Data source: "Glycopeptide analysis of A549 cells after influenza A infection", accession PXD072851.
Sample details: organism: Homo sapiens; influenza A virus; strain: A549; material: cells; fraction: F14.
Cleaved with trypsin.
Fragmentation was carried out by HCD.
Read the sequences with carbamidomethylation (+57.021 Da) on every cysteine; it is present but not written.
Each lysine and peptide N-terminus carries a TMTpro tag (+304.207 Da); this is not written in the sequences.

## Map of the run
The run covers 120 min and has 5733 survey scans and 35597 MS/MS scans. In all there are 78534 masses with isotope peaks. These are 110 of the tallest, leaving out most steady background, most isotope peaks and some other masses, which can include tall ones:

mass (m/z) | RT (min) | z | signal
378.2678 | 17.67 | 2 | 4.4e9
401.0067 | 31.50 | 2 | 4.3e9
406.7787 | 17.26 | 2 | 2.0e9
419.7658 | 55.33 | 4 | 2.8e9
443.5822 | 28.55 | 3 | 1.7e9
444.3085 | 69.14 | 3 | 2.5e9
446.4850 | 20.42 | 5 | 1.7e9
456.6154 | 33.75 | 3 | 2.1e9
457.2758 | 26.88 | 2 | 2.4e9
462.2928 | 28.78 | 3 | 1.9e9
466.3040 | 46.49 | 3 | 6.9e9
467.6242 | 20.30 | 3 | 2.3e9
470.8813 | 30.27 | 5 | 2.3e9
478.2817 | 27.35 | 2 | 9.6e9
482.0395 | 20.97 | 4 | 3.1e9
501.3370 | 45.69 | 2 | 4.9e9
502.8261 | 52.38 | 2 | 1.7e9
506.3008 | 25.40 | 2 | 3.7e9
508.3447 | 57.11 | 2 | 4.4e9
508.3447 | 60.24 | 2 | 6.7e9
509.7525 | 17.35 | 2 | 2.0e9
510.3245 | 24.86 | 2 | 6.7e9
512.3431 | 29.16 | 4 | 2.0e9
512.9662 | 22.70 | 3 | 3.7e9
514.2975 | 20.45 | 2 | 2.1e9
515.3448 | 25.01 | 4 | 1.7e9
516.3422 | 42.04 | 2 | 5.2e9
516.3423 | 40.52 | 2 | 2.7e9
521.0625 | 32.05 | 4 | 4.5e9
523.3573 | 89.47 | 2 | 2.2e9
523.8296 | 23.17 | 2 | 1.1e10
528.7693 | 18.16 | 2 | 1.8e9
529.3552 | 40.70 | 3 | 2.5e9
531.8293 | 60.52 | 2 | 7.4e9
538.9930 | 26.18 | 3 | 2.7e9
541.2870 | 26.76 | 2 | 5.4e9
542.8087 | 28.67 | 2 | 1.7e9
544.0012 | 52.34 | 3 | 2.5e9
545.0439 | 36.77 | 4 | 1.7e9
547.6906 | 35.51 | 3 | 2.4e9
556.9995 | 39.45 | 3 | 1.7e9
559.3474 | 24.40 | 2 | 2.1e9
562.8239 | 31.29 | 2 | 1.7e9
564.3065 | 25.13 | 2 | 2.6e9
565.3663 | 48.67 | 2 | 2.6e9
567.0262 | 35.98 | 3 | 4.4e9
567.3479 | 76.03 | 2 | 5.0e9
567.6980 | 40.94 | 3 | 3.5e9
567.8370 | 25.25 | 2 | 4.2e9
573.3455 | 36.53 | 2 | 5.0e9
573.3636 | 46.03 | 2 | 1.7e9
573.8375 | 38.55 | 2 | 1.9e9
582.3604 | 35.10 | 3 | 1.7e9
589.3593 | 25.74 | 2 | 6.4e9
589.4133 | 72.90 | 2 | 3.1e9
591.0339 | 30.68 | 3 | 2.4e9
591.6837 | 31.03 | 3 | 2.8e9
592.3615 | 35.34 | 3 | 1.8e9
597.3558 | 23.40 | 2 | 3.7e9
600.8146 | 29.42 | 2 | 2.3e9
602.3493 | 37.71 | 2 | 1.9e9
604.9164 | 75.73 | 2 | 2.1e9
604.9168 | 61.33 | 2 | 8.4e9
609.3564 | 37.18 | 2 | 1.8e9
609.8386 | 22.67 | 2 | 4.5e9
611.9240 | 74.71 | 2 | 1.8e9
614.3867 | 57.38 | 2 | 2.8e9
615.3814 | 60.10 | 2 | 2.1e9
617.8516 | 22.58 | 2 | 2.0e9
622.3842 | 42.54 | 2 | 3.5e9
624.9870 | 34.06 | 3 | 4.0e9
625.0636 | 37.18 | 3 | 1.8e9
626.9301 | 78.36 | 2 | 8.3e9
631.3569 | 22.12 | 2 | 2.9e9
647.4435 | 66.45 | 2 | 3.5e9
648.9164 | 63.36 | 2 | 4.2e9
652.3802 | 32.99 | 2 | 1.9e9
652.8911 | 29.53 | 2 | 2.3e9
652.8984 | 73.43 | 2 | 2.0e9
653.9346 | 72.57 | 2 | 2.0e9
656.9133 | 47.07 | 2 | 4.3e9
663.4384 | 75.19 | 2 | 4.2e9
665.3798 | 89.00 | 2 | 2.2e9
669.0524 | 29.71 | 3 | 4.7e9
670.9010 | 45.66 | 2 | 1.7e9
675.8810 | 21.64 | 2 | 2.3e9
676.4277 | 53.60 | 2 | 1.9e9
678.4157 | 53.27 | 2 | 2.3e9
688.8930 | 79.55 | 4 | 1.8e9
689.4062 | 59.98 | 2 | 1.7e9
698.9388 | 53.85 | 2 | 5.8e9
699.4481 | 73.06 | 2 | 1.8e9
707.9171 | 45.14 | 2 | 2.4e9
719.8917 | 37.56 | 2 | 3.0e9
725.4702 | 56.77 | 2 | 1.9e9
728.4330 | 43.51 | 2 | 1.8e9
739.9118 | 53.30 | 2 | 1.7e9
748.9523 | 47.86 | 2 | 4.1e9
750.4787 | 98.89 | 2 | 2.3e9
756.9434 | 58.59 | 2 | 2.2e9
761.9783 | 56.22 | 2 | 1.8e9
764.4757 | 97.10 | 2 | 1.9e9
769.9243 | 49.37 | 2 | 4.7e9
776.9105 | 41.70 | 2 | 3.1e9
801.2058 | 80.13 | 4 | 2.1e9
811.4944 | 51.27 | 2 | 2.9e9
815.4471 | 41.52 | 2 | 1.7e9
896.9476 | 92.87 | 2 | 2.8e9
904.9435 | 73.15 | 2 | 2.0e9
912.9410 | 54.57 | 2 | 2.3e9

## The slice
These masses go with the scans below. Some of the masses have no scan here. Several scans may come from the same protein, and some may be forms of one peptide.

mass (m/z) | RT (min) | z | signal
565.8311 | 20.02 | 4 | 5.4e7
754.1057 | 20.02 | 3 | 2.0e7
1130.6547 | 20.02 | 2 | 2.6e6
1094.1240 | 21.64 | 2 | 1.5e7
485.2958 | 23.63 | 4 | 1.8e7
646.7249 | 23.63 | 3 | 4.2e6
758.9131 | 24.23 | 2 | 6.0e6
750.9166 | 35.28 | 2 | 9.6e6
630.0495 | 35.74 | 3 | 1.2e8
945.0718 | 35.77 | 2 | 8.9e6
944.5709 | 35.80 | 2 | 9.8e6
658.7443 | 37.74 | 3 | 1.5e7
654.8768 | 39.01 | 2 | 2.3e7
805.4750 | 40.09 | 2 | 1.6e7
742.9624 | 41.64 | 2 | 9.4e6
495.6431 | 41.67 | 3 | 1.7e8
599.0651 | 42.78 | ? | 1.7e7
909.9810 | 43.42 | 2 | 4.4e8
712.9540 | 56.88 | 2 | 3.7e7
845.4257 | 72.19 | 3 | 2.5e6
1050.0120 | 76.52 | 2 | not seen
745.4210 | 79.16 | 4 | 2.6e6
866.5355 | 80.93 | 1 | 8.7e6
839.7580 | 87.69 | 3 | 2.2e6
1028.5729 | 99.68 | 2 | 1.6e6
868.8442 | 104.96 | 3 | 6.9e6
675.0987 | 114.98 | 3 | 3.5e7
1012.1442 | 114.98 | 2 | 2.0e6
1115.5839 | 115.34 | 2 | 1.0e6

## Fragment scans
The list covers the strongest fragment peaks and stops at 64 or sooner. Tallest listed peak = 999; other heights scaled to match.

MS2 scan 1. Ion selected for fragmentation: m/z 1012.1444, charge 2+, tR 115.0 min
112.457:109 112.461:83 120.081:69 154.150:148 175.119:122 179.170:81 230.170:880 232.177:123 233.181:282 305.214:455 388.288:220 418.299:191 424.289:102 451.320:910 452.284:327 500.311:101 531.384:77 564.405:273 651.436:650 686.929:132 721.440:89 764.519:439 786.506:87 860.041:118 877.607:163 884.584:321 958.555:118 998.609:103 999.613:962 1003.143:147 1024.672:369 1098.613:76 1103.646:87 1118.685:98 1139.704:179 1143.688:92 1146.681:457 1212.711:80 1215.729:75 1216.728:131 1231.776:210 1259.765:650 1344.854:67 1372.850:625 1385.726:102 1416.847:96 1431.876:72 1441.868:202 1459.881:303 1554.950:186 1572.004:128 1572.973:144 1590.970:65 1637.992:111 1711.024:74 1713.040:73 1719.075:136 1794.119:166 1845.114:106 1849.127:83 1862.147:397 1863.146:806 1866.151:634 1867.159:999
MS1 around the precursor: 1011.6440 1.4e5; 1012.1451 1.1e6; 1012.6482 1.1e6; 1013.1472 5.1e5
Matched peaks:
y1	451.320
y2	564.405
y3	651.436
y4	764.519
y5	877.607
y6	1024.672
y7	1139.704
y8	1572.004
y8^2	786.506
b1	452.284
b2	884.584
b3	999.613
b4	1146.681
b5	1259.765
b6	1372.850
b6^2	686.929
b7	1459.881
b8	1572.973
b7-H2O	1441.868
b7-H2O^2	721.440
b8-H2O	1554.950
a1	424.289
a4	1118.685
a5	1231.776
a6	1344.854
prec-H2O^2	1003.143
imm F	120.081
intact tag	305.214
Top hit: FKDFLLSLK
Confidence: 0.99
Lower-ranked matches: none in contention
Protein: Kinectin (KTN1, Q86UP2)

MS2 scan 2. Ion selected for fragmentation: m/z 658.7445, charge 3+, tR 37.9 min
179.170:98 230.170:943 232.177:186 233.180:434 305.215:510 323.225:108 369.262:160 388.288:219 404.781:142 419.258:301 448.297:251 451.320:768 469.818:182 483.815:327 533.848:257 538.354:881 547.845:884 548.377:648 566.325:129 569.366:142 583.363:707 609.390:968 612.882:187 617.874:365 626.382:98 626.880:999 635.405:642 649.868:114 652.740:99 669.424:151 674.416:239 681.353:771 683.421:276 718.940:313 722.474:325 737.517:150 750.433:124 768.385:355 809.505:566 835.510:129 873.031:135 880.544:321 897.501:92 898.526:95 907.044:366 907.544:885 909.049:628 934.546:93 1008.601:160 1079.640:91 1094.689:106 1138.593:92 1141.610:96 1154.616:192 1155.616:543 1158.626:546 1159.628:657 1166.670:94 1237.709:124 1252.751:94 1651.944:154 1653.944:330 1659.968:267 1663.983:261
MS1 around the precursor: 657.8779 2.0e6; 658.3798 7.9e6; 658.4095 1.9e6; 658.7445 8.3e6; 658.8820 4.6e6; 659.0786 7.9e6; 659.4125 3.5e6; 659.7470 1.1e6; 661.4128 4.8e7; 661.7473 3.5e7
Matched peaks:
y1	451.320
y2	538.354
y3	609.390
y4	722.474
y5	809.505
y6	880.544
y7	1008.601
y8	1079.640
y9	1166.670
y10	1237.709
b1	737.517
b1^2	369.262
b2^2	404.781
b3^2	448.297
b4^2	483.815
b5	1094.689
b5^2	547.845
b6^2	583.363
b7	1252.751
b7^2	626.880
b8^2	683.421
b9^2	718.940
b7-H2O^2	617.874
b8-H2O^2	674.416
prec-H2O^3	652.740
intact tag	305.215
Top hit: KASAQASLASK
Confidence: 0.99
Lower-ranked matches: none in contention
Protein: Pericentriolar material 1 protein (PCM1, Q15154)

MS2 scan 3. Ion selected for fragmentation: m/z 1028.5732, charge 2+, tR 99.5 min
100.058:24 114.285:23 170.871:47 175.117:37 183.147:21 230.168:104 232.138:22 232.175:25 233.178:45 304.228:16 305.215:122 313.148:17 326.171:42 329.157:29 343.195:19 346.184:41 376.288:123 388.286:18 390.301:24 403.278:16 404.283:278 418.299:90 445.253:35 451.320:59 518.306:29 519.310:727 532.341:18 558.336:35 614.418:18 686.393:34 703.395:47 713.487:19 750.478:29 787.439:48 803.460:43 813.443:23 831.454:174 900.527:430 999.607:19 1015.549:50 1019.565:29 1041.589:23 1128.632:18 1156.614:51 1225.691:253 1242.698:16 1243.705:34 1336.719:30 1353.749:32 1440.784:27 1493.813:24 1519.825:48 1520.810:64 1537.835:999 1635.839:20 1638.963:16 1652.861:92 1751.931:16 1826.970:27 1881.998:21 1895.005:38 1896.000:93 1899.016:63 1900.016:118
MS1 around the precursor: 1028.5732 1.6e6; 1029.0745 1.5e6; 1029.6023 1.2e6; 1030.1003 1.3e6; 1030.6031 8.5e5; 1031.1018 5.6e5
Matched peaks:
y1	175.117
y2	232.138
y3	346.184
y4	445.253
y5	558.336
y6	686.393
y7	787.439
y8	900.527
y9	1015.549
y10	1128.632
y11	1225.691
y12	1353.749
y13	1440.784
y14	1537.835
y15	1652.861
b1	404.283
b2	519.310
b4	703.395
b5	831.454
b7	1041.589
b8	1156.614
y3-NH3	329.157
y12-NH3	1336.719
y14-H2O	1519.825
y14-NH3	1520.810
y15-NH3	1635.839
b5-H2O	813.443
a1	376.288
a5	803.460
prec-H2O^2	1019.565
int PSQ	313.148
int PID	326.171
intact tag	305.215
Top hit: VDPSQPIDLTQLVNGR
Confidence: 0.99
Lower-ranked matches: none in contention
Protein: Large ribosomal subunit protein uL15m (MRPL15, Q9P015)

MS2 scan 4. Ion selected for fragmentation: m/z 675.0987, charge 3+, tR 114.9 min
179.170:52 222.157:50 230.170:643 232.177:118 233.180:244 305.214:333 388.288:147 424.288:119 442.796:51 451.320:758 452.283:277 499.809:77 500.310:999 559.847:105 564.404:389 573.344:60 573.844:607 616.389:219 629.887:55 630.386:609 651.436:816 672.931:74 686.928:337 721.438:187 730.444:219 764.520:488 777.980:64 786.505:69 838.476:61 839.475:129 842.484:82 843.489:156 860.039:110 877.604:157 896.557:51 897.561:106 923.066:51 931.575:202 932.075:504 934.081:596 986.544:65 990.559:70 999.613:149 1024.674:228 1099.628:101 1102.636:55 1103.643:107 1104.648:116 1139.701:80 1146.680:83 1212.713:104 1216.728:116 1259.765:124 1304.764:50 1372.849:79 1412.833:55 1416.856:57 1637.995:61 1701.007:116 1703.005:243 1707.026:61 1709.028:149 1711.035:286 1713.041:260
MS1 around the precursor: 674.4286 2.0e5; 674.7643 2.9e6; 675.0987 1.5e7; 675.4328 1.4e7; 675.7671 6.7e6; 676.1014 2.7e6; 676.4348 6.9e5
Same neutral mass as scan 1, at another charge and at about the same time. Shared peaks include that scan's y1, y2, y3, y4, y5, y6, y7 and y8^2.
Matched peaks:
y1	451.320
y2	564.404
y3	651.436
y4	764.520
y5	877.604
y6	1024.674
y7	1139.701
y8^2	786.505
b1	452.283
b2^2	442.796
b3	999.613
b3^2	500.310
b4	1146.680
b4^2	573.844
b5	1259.765
b5^2	630.386
b6	1372.849
b6^2	686.928
b7^2	730.444
b7-H2O^2	721.438
b8-H2O^2	777.980
a1	424.288
intact tag	305.214
Top hit: FKDFLLSLK
Confidence: 0.99
Lower-ranked matches: none in contention
Protein: Kinectin (KTN1, Q86UP2)

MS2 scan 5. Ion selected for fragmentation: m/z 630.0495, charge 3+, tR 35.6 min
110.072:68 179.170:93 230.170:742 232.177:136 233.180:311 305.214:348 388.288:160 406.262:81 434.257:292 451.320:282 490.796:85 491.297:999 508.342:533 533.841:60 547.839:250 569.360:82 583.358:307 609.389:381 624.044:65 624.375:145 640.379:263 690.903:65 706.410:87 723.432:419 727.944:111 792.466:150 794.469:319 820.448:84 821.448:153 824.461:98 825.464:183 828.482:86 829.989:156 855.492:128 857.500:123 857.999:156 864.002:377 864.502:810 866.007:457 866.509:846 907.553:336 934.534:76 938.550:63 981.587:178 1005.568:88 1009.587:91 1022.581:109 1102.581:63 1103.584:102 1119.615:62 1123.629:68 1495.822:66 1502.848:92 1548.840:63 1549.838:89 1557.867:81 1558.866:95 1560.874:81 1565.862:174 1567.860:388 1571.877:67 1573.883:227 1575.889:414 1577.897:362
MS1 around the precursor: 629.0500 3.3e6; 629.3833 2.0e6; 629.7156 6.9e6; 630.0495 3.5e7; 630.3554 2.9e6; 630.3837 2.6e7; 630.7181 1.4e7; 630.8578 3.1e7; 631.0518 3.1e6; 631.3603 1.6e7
Matched peaks:
y1	451.320
y2	508.342
y3	609.389
y4	723.432
y5	794.469
y6	907.553
y7	1022.581
y8^2	727.944
b1	434.257
b3	981.587
b3^2	491.297
b4^2	547.839
b5^2	583.358
b6^2	640.379
b7^2	690.903
y4-NH3	706.410
a1	406.262
prec-H2O^3	624.044
prec-NH3^3	624.375
intact tag	305.214
Top hit: EKDLANTGK
Confidence: 0.99
Lower-ranked matches: none in contention
Protein: Kinectin (KTN1, Q86UP2)

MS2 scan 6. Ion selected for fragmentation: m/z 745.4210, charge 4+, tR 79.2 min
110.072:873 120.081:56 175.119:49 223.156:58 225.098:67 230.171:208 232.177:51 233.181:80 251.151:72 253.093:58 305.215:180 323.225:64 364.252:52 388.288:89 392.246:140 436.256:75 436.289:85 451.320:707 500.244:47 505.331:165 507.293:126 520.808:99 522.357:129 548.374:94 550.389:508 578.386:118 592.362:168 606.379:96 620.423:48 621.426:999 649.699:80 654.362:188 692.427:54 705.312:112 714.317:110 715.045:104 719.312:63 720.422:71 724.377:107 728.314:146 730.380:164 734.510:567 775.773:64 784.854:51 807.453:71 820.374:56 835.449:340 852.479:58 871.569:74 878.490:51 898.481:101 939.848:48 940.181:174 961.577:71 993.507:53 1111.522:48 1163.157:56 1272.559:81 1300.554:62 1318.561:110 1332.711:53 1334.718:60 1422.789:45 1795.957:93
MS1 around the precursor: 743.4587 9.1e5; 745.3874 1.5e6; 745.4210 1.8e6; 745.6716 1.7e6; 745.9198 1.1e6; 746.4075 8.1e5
Matched peaks:
y1	175.119
y6	961.577
y11	1422.789
y14	1795.957
y14^2	898.481
y16^2	1163.157
y16^3	775.773
b1	436.256
b2	507.293
b3	654.362
b5^2	592.362
imm F	120.081
intact tag	305.215
Top hit: MAFPKPFESSSSIGAEKPR
Confidence: 0.85
Lower-ranked matches: none of these, probability 0.15
Protein: Pericentriolar material 1 protein (PCM1, Q15154)

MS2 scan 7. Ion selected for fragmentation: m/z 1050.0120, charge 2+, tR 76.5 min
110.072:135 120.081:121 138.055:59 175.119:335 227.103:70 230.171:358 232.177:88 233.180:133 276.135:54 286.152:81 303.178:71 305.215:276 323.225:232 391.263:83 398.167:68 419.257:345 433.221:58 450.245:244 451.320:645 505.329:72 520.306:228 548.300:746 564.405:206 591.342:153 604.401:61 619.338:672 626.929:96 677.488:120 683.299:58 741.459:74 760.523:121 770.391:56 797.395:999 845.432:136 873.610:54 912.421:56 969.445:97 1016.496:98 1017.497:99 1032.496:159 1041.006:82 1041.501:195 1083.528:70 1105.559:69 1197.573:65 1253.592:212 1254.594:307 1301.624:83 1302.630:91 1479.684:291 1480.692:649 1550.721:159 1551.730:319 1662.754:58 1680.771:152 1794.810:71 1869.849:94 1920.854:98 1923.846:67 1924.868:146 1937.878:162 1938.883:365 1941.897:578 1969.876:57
Matched peaks:
y1	175.119
y2	303.178
y3	450.245
y6	797.395
y7	912.421
y8	969.445
y11	1253.592
y13	1479.684
y14	1550.721
b1	419.257
b2	548.300
b3	619.338
b5	845.432
b7	1016.496
b10	1301.624
y2-NH3	286.152
y3-NH3	433.221
y15-NH3	1662.754
a1	391.263
a2	520.306
a3	591.342
prec-NH3^2	1041.006
int PE	227.103
int FQ	276.135
int PEGN	398.167
imm F	120.081
intact tag	305.215
b7+i	1017.497
prec-NH3^2+i	1041.501
y11+i	1254.594
b10+i	1302.630
y13+i	1480.692
y14+i	1551.730
Top hit: NEAPEGNLGDFAEFQR isolated at M+1
Confidence: 0.90
Lower-ranked matches: none in contention
Protein: General transcription factor 3C polypeptide 4 (GTF3C4, Q9UKN8)

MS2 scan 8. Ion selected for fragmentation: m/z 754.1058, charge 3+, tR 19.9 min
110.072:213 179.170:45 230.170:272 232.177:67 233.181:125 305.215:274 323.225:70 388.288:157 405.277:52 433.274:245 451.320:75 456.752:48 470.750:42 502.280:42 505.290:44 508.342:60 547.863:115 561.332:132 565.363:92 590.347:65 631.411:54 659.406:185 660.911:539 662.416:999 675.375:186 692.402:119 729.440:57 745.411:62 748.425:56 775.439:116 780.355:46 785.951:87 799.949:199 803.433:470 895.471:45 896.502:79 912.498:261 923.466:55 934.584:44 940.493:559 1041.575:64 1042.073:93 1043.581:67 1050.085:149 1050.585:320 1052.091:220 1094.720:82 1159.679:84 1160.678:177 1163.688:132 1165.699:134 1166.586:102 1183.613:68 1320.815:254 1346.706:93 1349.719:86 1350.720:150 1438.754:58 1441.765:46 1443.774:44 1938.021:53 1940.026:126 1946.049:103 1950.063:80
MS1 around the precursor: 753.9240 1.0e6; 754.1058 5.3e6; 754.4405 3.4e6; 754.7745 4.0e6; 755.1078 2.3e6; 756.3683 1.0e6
Matched peaks:
y1	451.320
y2	508.342
y3	565.363
y4	662.416
y5	1094.720
y5^2	547.863
y7	1320.815
y7^2	660.911
y8^2	729.440
b1	433.274
b2	561.332
b3	675.375
b4	803.433
b5	940.493
b5^2	470.750
b7	1166.586
b8^2	799.949
b5-NH3	923.466
a1	405.277
a4	775.439
a5	912.498
prec-NH3^3	748.425
int PEK	659.406
imm H	110.072
intact tag	305.215
Top hit: QQNQHPEKPGGK
Confidence: 0.99
Lower-ranked matches: none in contention
Protein: Pericentriolar material 1 protein (PCM1, Q15154)

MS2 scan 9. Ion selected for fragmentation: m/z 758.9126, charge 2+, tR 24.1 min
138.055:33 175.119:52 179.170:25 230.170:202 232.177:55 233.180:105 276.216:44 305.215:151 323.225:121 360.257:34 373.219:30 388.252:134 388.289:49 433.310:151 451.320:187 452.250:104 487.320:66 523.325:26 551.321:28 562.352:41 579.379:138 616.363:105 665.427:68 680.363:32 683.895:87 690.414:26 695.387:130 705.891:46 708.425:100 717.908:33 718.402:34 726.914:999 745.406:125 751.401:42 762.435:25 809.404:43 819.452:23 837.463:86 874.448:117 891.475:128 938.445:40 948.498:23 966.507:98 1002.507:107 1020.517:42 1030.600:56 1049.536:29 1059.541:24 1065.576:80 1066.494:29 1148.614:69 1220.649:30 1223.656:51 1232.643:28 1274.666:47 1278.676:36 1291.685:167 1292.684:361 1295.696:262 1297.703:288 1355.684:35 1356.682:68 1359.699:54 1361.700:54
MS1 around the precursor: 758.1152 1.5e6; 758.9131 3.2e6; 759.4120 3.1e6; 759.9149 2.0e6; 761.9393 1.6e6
Matched peaks:
y1	451.320
y2	579.379
y3	708.425
y4	837.463
y5	966.507
y6	1065.576
b1	452.250
b2	551.321
b3	680.363
b4	809.404
b5	938.445
y1-H2O	433.310
y2-NH3	562.352
y3-H2O	690.414
y4-H2O	819.452
y5-H2O	948.498
b2-CH4SO	487.320
b3-CH4SO	616.363
b4-CH4SO	745.406
b5-CH4SO	874.448
b6-CH4SO	1002.507
a2	523.325
prec-CH4SO^2	726.914
intact tag	305.215
Top hit: M(ox)VEEEQK
Confidence: 0.99
Lower-ranked matches: none in contention
Protein: Pericentriolar material 1 protein (PCM1, Q15154)

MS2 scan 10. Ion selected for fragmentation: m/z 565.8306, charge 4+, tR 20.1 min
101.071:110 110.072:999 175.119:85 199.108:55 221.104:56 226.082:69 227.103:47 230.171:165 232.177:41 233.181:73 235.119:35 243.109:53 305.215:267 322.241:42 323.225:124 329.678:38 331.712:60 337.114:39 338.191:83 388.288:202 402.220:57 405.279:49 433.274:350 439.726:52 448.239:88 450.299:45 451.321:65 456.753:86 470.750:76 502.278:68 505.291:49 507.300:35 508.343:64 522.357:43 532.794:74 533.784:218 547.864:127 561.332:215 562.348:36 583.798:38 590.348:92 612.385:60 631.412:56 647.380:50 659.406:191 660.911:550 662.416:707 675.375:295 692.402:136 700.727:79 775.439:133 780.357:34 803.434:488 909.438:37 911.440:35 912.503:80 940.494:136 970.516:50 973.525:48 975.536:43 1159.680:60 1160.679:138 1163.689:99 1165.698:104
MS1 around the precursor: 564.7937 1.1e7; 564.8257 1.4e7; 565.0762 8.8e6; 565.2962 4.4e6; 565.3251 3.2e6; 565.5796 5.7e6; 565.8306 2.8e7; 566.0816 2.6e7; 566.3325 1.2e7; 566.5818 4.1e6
Same neutral mass as scan 8, at another charge and at about the same time. Recurring here: that scan's b4, b5, b5^2, y1, y2, y4, y5^2 and y7^2.
Matched peaks:
y1	451.321
y2	508.343
y4	662.416
y4^2	331.712
y5^2	547.864
y6^2	612.385
y7^2	660.911
b1	433.274
b2	561.332
b3	675.375
b4	803.434
b5	940.494
b5^2	470.750
b7^2	583.798
a1	405.279
a3	647.380
a4	775.439
a5	912.503
int PE-CO	199.108
int PE	227.103
int HP	235.119
int QN	243.109
int PEK	659.406
imm Q	101.071
imm H	110.072
intact tag	305.215
Top hit: QQNQHPEKPGGK
Confidence: 0.99
Lower-ranked matches: none in contention
Protein: Pericentriolar material 1 protein (PCM1, Q15154)

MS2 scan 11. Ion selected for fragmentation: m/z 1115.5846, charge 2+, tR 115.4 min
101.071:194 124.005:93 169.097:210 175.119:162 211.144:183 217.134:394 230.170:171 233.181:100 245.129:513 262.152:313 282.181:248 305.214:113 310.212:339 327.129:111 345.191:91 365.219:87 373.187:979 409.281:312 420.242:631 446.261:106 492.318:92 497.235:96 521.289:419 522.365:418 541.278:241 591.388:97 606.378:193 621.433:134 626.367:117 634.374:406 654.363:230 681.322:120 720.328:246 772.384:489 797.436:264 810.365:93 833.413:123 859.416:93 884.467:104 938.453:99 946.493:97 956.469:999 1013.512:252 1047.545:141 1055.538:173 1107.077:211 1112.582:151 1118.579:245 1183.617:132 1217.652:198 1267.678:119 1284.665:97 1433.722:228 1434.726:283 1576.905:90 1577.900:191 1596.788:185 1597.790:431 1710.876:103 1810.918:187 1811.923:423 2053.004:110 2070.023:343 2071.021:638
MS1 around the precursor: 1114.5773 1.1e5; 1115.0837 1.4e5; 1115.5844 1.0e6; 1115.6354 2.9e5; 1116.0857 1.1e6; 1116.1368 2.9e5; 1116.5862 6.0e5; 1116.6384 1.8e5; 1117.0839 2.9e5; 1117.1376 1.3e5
Matched peaks:
y1	175.119
y2	262.152
y6	720.328
y7	833.413
y8	946.493
y9	1047.545
y10	1118.579
y11	1217.652
y13	1433.722
y14	1596.788
y16	1810.918
b1	420.242
b2	521.289
b3	634.374
b4	797.436
b5	884.467
b6	1013.512
b7	1112.582
b8	1183.617
b9	1284.665
y3-H2O	373.187
a3	606.378
prec-NH3^2	1107.077
imm Q	101.071
intact tag	305.214
y13+i	1434.726
Top hit: DTIYSEVATLISQNESR
Confidence: 0.99
Lower-ranked matches: none in contention
Protein: Pericentriolar material 1 protein (PCM1, Q15154)

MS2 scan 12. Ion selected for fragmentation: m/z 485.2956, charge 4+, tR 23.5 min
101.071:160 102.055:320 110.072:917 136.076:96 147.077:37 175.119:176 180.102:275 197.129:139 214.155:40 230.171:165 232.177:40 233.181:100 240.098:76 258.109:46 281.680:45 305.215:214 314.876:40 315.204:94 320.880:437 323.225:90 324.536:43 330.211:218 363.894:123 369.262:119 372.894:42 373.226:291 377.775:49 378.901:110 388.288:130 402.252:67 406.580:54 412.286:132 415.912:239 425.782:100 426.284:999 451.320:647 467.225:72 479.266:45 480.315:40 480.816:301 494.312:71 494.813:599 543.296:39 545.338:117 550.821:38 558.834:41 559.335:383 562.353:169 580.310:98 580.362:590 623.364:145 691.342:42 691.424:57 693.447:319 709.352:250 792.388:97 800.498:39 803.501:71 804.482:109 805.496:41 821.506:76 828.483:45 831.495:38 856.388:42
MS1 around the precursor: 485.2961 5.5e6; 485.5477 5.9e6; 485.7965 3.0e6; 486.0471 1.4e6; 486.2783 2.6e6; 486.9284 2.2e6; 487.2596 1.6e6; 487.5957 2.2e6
Matched peaks:
y1	451.320
y2	580.362
y3	693.447
y4	821.506
b1^2	369.262
b2^2	426.284
b3^2	494.813
b3^3	330.211
b4^2	559.335
b4^3	373.226
b5^2	623.364
b5^3	415.912
y2-H2O	562.353
y2-H2O^2	281.680
y4-H2O	803.501
y4-NH3	804.482
y4-H2O^2	402.252
b4-NH3^2	550.821
int EQ-H2O	240.098
int EQ	258.109
imm Q	101.071
imm E	102.055
imm H	110.072
intact tag	305.215
Top hit: KNHEQLEK
Confidence: 0.99
Lower-ranked matches: none in contention
Protein: Pericentriolar material 1 protein (PCM1, Q15154)

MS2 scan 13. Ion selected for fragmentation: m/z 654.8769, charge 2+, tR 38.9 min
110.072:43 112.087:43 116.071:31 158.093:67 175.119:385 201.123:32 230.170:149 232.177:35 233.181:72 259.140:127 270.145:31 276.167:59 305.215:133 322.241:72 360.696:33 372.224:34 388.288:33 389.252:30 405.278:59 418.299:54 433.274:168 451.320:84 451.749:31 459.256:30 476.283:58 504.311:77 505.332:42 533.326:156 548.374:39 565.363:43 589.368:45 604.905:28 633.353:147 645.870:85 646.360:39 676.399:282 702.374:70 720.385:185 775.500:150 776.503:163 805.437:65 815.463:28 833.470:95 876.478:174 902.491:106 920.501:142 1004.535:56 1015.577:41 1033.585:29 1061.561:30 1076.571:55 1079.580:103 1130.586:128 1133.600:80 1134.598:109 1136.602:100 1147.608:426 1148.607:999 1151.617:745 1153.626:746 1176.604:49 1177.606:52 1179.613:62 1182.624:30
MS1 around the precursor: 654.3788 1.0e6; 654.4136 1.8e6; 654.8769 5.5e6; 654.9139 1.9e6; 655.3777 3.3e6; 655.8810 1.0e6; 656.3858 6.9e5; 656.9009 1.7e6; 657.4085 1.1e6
Matched peaks:
y1	175.119
y2	276.167
y3	389.252
y4	476.283
y5	589.368
y6	676.399
y7	805.437
y8	876.478
b1	433.274
b2	504.311
b3	633.353
b4	720.385
b5	833.470
b6	920.501
b7	1033.585
y1-NH3	158.093
y2-NH3	259.140
y3-NH3	372.224
y4-NH3	459.256
b4-H2O	702.374
b5-H2O	815.463
b6-H2O	902.491
b7-H2O	1015.577
a1	405.278
prec-H2O^2	645.870
prec-NH3^2	646.360
imm R-NH3	112.087
intact tag	305.215
Top hit: QAESLSLTR
Confidence: 0.99
Lower-ranked matches: none in contention
Protein: Pericentriolar material 1 protein (PCM1, Q15154)

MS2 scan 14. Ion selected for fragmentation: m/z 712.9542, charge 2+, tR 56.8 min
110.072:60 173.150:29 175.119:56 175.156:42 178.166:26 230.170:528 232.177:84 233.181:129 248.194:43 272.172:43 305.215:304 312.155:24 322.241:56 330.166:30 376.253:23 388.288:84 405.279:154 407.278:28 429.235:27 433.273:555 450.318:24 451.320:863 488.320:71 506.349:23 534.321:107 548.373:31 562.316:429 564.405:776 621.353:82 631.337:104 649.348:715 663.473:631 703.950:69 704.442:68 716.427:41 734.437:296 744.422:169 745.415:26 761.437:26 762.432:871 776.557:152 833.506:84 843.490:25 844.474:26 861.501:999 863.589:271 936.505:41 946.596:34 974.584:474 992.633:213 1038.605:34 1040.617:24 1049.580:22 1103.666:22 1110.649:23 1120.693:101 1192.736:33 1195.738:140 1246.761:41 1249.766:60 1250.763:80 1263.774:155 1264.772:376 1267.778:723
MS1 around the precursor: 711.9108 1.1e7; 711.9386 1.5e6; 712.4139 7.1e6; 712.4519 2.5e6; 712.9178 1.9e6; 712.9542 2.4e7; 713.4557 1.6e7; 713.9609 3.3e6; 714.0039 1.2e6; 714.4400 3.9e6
Matched peaks:
y1	451.320
y2	564.405
y3	663.473
y4	776.557
y5	863.589
y6	992.633
b1	433.273
b2	562.316
b3	649.348
b4	762.432
b5	861.501
b6	974.584
b3-H2O	631.337
b4-H2O	744.422
b5-H2O	843.490
b5-NH3	844.474
a1	405.279
a2	534.321
a3	621.353
a4	734.437
a5	833.506
a6	946.596
prec-H2O^2	703.950
prec-NH3^2	704.442
int ESI-H2O	312.155
int ESI	330.166
int ESIV	429.235
intact tag	305.215
Top hit: QESIVLK
Confidence: 0.99
Lower-ranked matches: none in contention
Protein: SWI/SNF-related matrix-associated actin-dependent regulator of chromatin subfamily A containing DEAD/H box 1 (SMARCAD1, Q9H4L7)

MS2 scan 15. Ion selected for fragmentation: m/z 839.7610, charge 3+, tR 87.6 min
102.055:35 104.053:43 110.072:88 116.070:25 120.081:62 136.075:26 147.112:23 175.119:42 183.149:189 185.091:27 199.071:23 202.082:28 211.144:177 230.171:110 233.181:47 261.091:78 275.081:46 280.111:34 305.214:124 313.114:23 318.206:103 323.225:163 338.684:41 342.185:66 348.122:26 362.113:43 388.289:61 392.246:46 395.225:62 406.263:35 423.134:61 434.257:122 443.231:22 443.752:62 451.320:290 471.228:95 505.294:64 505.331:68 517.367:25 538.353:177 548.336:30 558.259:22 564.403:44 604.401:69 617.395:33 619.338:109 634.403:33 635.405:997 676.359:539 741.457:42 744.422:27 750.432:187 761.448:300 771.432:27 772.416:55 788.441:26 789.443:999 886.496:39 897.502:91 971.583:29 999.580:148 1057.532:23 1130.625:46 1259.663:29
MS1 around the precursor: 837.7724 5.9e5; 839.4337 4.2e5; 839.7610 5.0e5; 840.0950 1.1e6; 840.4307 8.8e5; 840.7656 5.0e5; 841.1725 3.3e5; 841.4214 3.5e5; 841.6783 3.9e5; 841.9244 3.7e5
Matched peaks:
y1	451.320
y2	538.353
y3	635.405
y3^2	318.206
y4	750.432
y5	897.502
y6	1057.532
b1	434.257
b2	505.294
b3	619.338
b4	676.359
b5	789.443
b6	886.496
b7	999.580
b8	1130.625
b9	1259.663
y3-H2O	617.395
b5-H2O	771.432
b5-NH3	772.416
a1	406.263
a5	761.448
a7	971.583
int LP-CO	183.149
int PS	185.091
int SN	202.082
int LP	211.144
int ME	261.091
int NC	275.081
int PIM	342.185
int MES	348.122
int SNC	362.113
int CFD	423.134
int PIME	471.228
int PIMES	558.259
imm E	102.055
imm M	104.053
imm F	120.081
intact tag	305.214
Top hit: EANGLPIMESNCFDPSK
Confidence: 0.99
Lower-ranked matches: none in contention
Protein: NADH dehydrogenase [ubiquinone] 1 beta subcomplex subunit 11, mitochondrial (NDUFB11, Q9NX14)

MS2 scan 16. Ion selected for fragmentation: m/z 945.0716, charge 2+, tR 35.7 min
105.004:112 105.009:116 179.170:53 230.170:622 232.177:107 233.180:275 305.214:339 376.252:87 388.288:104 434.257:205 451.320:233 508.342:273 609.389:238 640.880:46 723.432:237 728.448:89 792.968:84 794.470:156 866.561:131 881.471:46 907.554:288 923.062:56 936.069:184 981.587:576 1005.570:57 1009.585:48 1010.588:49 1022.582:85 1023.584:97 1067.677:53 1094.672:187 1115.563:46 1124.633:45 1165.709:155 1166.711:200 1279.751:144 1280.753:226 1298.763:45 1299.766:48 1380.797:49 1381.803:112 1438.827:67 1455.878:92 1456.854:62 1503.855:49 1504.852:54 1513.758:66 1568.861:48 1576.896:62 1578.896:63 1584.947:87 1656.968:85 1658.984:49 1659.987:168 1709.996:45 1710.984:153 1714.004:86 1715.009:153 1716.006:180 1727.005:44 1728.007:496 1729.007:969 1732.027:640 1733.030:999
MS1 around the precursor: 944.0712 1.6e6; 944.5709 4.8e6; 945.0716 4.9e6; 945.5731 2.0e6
Matched peaks:
y1	451.320
y2	508.342
y3	609.389
y4	723.432
y5	794.470
y6	907.554
y7	1022.582
b1	434.257
b2	866.561
b3	981.587
b4	1094.672
b5	1165.709
b6	1279.751
b7	1380.797
intact tag	305.214
y7+i	1023.584
b5+i	1166.711
b6+i	1280.753
b7+i	1381.803
Top hit: EKDLANTGK isolated at M+1
Confidence: 0.99
Lower-ranked matches: none in contention
Protein: Kinectin (KTN1, Q86UP2)

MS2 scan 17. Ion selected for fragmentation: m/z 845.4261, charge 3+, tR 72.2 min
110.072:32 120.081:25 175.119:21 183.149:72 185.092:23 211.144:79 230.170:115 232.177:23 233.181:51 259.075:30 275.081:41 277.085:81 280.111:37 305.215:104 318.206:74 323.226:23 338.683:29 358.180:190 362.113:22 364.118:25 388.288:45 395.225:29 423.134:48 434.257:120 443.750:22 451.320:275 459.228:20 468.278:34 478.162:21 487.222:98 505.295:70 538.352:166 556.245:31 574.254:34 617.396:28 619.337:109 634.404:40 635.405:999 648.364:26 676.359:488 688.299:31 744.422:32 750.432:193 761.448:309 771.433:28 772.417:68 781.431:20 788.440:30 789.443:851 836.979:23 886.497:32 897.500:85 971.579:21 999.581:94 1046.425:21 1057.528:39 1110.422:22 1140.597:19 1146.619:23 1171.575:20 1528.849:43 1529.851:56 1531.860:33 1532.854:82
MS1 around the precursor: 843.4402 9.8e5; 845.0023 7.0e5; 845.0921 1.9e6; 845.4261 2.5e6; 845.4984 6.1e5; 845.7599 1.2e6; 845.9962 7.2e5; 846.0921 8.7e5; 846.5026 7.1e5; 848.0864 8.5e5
Matched peaks:
y1	451.320
y2	538.352
y3	635.405
y3^2	318.206
y4	750.432
y5	897.500
y6	1057.528
y7	1171.575
b1	434.257
b2	505.295
b3	619.337
b4	676.359
b5	789.443
b6	886.497
b7	999.581
b8	1146.619
y3-H2O	617.396
b5-H2O	771.433
b5-NH3	772.417
a4	648.364
a5	761.448
a7	971.579
int LP-CO	183.149
int PS	185.092
int LP	211.144
int M(ox)E-H2O	259.075
int NC	275.081
int M(ox)E	277.085
int PIM(ox)	358.180
int SNC	362.113
int M(ox)ES	364.118
int CFD	423.134
int M(ox)ESN	478.162
int PIM(ox)E	487.222
int PIM(ox)ES	574.254
int PIM(ox)ESN	688.299
imm F	120.081
intact tag	305.215
Top hit: EANGLPIM(ox)ESNCFDPSK isolated at M+1
Confidence: 0.99
Lower-ranked matches: none in contention
Protein: NADH dehydrogenase [ubiquinone] 1 beta subcomplex subunit 11, mitochondrial (NDUFB11, Q9NX14)

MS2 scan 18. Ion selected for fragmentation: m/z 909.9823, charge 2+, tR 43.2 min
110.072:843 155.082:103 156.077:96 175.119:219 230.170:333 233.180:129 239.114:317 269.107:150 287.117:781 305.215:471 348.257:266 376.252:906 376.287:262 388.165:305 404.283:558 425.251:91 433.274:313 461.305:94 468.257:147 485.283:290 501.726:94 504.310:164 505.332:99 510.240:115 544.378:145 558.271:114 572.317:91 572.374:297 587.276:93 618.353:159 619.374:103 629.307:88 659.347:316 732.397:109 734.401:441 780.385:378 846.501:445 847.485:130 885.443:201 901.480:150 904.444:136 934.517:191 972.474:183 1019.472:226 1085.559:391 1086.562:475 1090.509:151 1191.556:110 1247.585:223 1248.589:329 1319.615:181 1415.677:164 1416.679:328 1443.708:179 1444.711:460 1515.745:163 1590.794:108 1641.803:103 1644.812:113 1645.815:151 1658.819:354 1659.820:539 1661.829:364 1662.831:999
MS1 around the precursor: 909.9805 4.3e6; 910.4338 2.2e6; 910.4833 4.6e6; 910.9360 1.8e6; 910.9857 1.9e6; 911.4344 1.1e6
Matched peaks:
y1	175.119
y5	485.283
y6	572.317
y7	659.347
y9	885.443
y10	972.474
y11	1085.559
y14	1415.677
b1	404.283
b2	505.332
b3	619.374
b4	734.401
b5	847.485
b6	934.517
y5-NH3	468.257
a1	376.287
intact tag	305.215
y11+i	1086.562
Top hit: VTNDISPESSPGVGR
Confidence: 0.99
Lower-ranked matches: none in contention
Protein: Pericentriolar material 1 protein (PCM1, Q15154)

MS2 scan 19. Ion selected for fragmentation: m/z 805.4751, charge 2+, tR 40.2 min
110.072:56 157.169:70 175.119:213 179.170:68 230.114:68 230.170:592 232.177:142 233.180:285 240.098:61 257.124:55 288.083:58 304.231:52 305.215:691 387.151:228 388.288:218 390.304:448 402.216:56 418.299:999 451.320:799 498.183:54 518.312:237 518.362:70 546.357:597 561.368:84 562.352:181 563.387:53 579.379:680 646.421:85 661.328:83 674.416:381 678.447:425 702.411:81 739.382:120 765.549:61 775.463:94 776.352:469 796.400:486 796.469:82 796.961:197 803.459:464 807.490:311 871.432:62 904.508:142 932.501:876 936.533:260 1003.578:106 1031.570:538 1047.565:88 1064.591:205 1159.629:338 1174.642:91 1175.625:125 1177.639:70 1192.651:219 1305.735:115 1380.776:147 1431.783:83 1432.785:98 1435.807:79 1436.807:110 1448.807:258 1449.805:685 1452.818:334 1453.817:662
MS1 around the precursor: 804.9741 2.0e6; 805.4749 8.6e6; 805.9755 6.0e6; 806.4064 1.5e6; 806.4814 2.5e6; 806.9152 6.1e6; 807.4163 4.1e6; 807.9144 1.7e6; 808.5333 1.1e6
Matched peaks:
y1	451.320
y2	579.379
y3	678.447
y4	807.490
y5	936.533
y6	1064.591
y7	1192.651
b1	418.299
b2	546.357
b3	674.416
b4	803.459
b5	932.501
b6	1031.570
b7	1159.629
y2-H2O	561.368
y2-NH3	562.352
y6-NH3	1047.565
y7-H2O	1174.642
y7-NH3	1175.625
a1	390.304
a2	518.362
a3	646.421
a4	775.463
a5	904.508
a6	1003.578
prec-H2O^2	796.469
prec-NH3^2	796.961
int QQ	257.124
int QEE	387.151
intact tag	305.215
Top hit: LQQEEVQK
Confidence: 0.99
Lower-ranked matches: none in contention
Protein: Kinectin (KTN1, Q86UP2)

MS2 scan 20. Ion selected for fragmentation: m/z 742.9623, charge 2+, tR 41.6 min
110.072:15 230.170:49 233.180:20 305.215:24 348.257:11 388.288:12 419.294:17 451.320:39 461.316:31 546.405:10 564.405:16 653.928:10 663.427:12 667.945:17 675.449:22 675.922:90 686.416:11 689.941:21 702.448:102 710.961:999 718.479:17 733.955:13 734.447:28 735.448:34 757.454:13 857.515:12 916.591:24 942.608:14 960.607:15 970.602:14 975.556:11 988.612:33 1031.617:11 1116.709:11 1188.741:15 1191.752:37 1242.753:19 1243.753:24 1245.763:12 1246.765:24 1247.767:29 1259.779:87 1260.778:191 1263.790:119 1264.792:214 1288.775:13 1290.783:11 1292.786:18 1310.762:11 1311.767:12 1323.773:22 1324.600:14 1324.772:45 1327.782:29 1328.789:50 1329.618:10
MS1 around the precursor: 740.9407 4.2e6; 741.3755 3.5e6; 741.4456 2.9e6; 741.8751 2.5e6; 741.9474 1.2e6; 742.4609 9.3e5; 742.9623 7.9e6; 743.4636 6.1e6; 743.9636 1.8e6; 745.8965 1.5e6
Matched peaks:
y1	451.320
y2	564.405
b1	461.316
y4-CH4SO	718.479
y6-CH4SO	960.607
b3-NH3	686.416
b4-NH3	757.454
b5-CH4SO	857.515
b6-CH4SO	970.602
a2	546.405
a3	675.449
prec-CH4SO^2	710.961
prec-H2O^2	733.955
prec-NH3^2	734.447
intact tag	305.215
Top hit: RLEAM(ox)LK
Confidence: 0.90
Lower-ranked matches: none in contention
Protein: Kinectin (KTN1, Q86UP2)

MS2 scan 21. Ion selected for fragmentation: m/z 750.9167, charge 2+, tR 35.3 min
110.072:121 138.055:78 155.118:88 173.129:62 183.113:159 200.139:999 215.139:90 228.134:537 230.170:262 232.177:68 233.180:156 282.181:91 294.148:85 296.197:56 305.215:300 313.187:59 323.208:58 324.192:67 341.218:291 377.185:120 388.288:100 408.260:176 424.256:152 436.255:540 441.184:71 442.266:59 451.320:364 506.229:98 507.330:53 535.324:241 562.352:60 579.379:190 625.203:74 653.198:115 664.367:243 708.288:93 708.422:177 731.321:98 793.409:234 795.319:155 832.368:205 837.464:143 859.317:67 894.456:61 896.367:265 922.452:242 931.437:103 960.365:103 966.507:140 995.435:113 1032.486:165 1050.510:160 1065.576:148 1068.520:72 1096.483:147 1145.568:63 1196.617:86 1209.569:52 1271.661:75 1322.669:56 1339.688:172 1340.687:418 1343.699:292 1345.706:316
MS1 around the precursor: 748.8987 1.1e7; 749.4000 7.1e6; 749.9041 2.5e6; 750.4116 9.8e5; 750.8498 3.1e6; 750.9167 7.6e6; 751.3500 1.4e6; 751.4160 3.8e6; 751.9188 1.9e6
Compared with scan 9, this peptide measures about 15.99 Da lighter. The peaks in common include scan 9's y1, y2, y3, y4, y5 and y6. Shifted by that mass: that scan's b1 to 436.255, b2 to 535.324, b3 to 664.367, b4 to 793.409, b5 to 922.452.
Matched peaks:
y1	451.320
y2	579.379
y3	708.422
y4	837.464
y5	966.507
y6	1065.576
b1	436.255
b2	535.324
b3	664.367
b4	793.409
b5	922.452
b6	1050.510
y2-NH3	562.352
a1	408.260
a2	507.330
a5	894.456
intact tag	305.215
Top hit: MVEEEQK
Confidence: 0.99
Lower-ranked matches: none in contention
Protein: Pericentriolar material 1 protein (PCM1, Q15154)

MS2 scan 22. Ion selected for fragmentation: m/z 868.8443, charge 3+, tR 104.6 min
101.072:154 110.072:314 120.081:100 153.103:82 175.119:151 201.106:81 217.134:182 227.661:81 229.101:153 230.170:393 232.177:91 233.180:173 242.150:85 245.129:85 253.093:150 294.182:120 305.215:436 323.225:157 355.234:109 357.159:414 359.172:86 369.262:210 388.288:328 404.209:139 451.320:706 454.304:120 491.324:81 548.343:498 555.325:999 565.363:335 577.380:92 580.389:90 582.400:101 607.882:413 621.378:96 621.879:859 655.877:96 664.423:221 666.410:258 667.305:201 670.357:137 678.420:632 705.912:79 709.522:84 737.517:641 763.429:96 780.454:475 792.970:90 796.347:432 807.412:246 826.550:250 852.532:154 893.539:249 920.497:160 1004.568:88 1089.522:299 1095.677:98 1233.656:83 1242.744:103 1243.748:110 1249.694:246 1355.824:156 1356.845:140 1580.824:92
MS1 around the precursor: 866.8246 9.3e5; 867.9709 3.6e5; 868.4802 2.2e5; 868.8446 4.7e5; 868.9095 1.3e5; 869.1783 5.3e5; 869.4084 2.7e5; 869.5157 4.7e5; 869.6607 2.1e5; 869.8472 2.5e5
Matched peaks:
y1	451.320
y2	565.363
y3	666.410
y4	780.454
y5	893.539
y8	1249.694
b1	737.517
b1^2	369.262
b3^2	491.324
b4	1095.677
b4^2	548.343
b5	1242.744
b5^2	621.879
b6	1355.824
b6^2	678.420
y4-NH3	763.429
y6-NH3	1004.568
a1	709.522
int PM-CO	201.106
int PF-CO	217.134
int PM	229.101
int QI	242.150
int PF	245.129
int PMQ	357.159
int PFN	359.172
imm Q	101.072
imm F	120.081
intact tag	305.215
b5+i	1243.748
Top hit: KPFNFLPMQINTNK
Confidence: 0.99
Lower-ranked matches: none in contention
Protein: Pericentriolar material 1 protein (PCM1, Q15154)

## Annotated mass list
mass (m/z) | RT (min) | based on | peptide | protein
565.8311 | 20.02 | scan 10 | QQNQHPEKPGGK | PCM1
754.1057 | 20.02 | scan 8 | QQNQHPEKPGGK | PCM1
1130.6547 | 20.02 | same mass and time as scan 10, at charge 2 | QQNQHPEKPGGK | PCM1
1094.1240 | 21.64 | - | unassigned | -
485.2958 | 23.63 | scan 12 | KNHEQLEK | PCM1
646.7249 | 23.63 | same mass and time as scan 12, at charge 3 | KNHEQLEK | PCM1
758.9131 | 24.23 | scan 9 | M(ox)VEEEQK | PCM1
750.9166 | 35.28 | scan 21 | MVEEEQK | PCM1
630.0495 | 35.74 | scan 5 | EKDLANTGK | KTN1
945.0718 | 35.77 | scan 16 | EKDLANTGK isolated at M+1 | KTN1
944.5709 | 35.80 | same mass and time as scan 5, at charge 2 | EKDLANTGK | KTN1
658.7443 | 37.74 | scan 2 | KASAQASLASK | PCM1
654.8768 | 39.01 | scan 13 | QAESLSLTR | PCM1
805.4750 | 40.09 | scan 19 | LQQEEVQK | KTN1
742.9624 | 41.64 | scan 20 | RLEAM(ox)LK | KTN1
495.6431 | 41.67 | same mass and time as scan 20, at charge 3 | RLEAM(ox)LK | KTN1
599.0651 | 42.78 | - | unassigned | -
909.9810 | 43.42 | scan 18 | VTNDISPESSPGVGR | PCM1
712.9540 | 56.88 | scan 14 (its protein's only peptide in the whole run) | QESIVLK | SMARCAD1 (rests on one peptide)
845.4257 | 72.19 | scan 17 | EANGLPIM(ox)ESNCFDPSK isolated at M+1 | NDUFB11
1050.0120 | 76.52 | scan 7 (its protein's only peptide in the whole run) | NEAPEGNLGDFAEFQR isolated at M+1 | GTF3C4 (rests on one peptide)
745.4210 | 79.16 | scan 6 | MAFPKPFESSSSIGAEKPR | PCM1
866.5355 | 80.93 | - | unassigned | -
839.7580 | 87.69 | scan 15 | EANGLPIMESNCFDPSK | NDUFB11
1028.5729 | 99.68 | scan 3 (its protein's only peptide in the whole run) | VDPSQPIDLTQLVNGR | MRPL15 (rests on one peptide)
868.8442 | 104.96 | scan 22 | KPFNFLPMQINTNK | PCM1
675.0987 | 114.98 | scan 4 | FKDFLLSLK | KTN1
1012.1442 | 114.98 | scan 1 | FKDFLLSLK | KTN1
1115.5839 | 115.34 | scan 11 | DTIYSEVATLISQNESR | PCM1

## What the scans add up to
- Scans 1, 4, 5, 16, 19 and 20: 4 peptides of Kinectin (KTN1, Q86UP2). These scans cover residues 284-292, 469-476, 887-895 and 944-950 of its 1357 residues.
- Scans 2, 6, 8, 9, 10, 11, 12, 13, 18, 21 and 22: 9 peptides of Pericentriolar material 1 protein (PCM1, Q15154). These scans cover residues 60-74, 139-152, 367-375, 1085-1096, 1177-1195, 1281-1291, 1350-1357, 1383-1399 and 1985-1991 of its 2024 residues.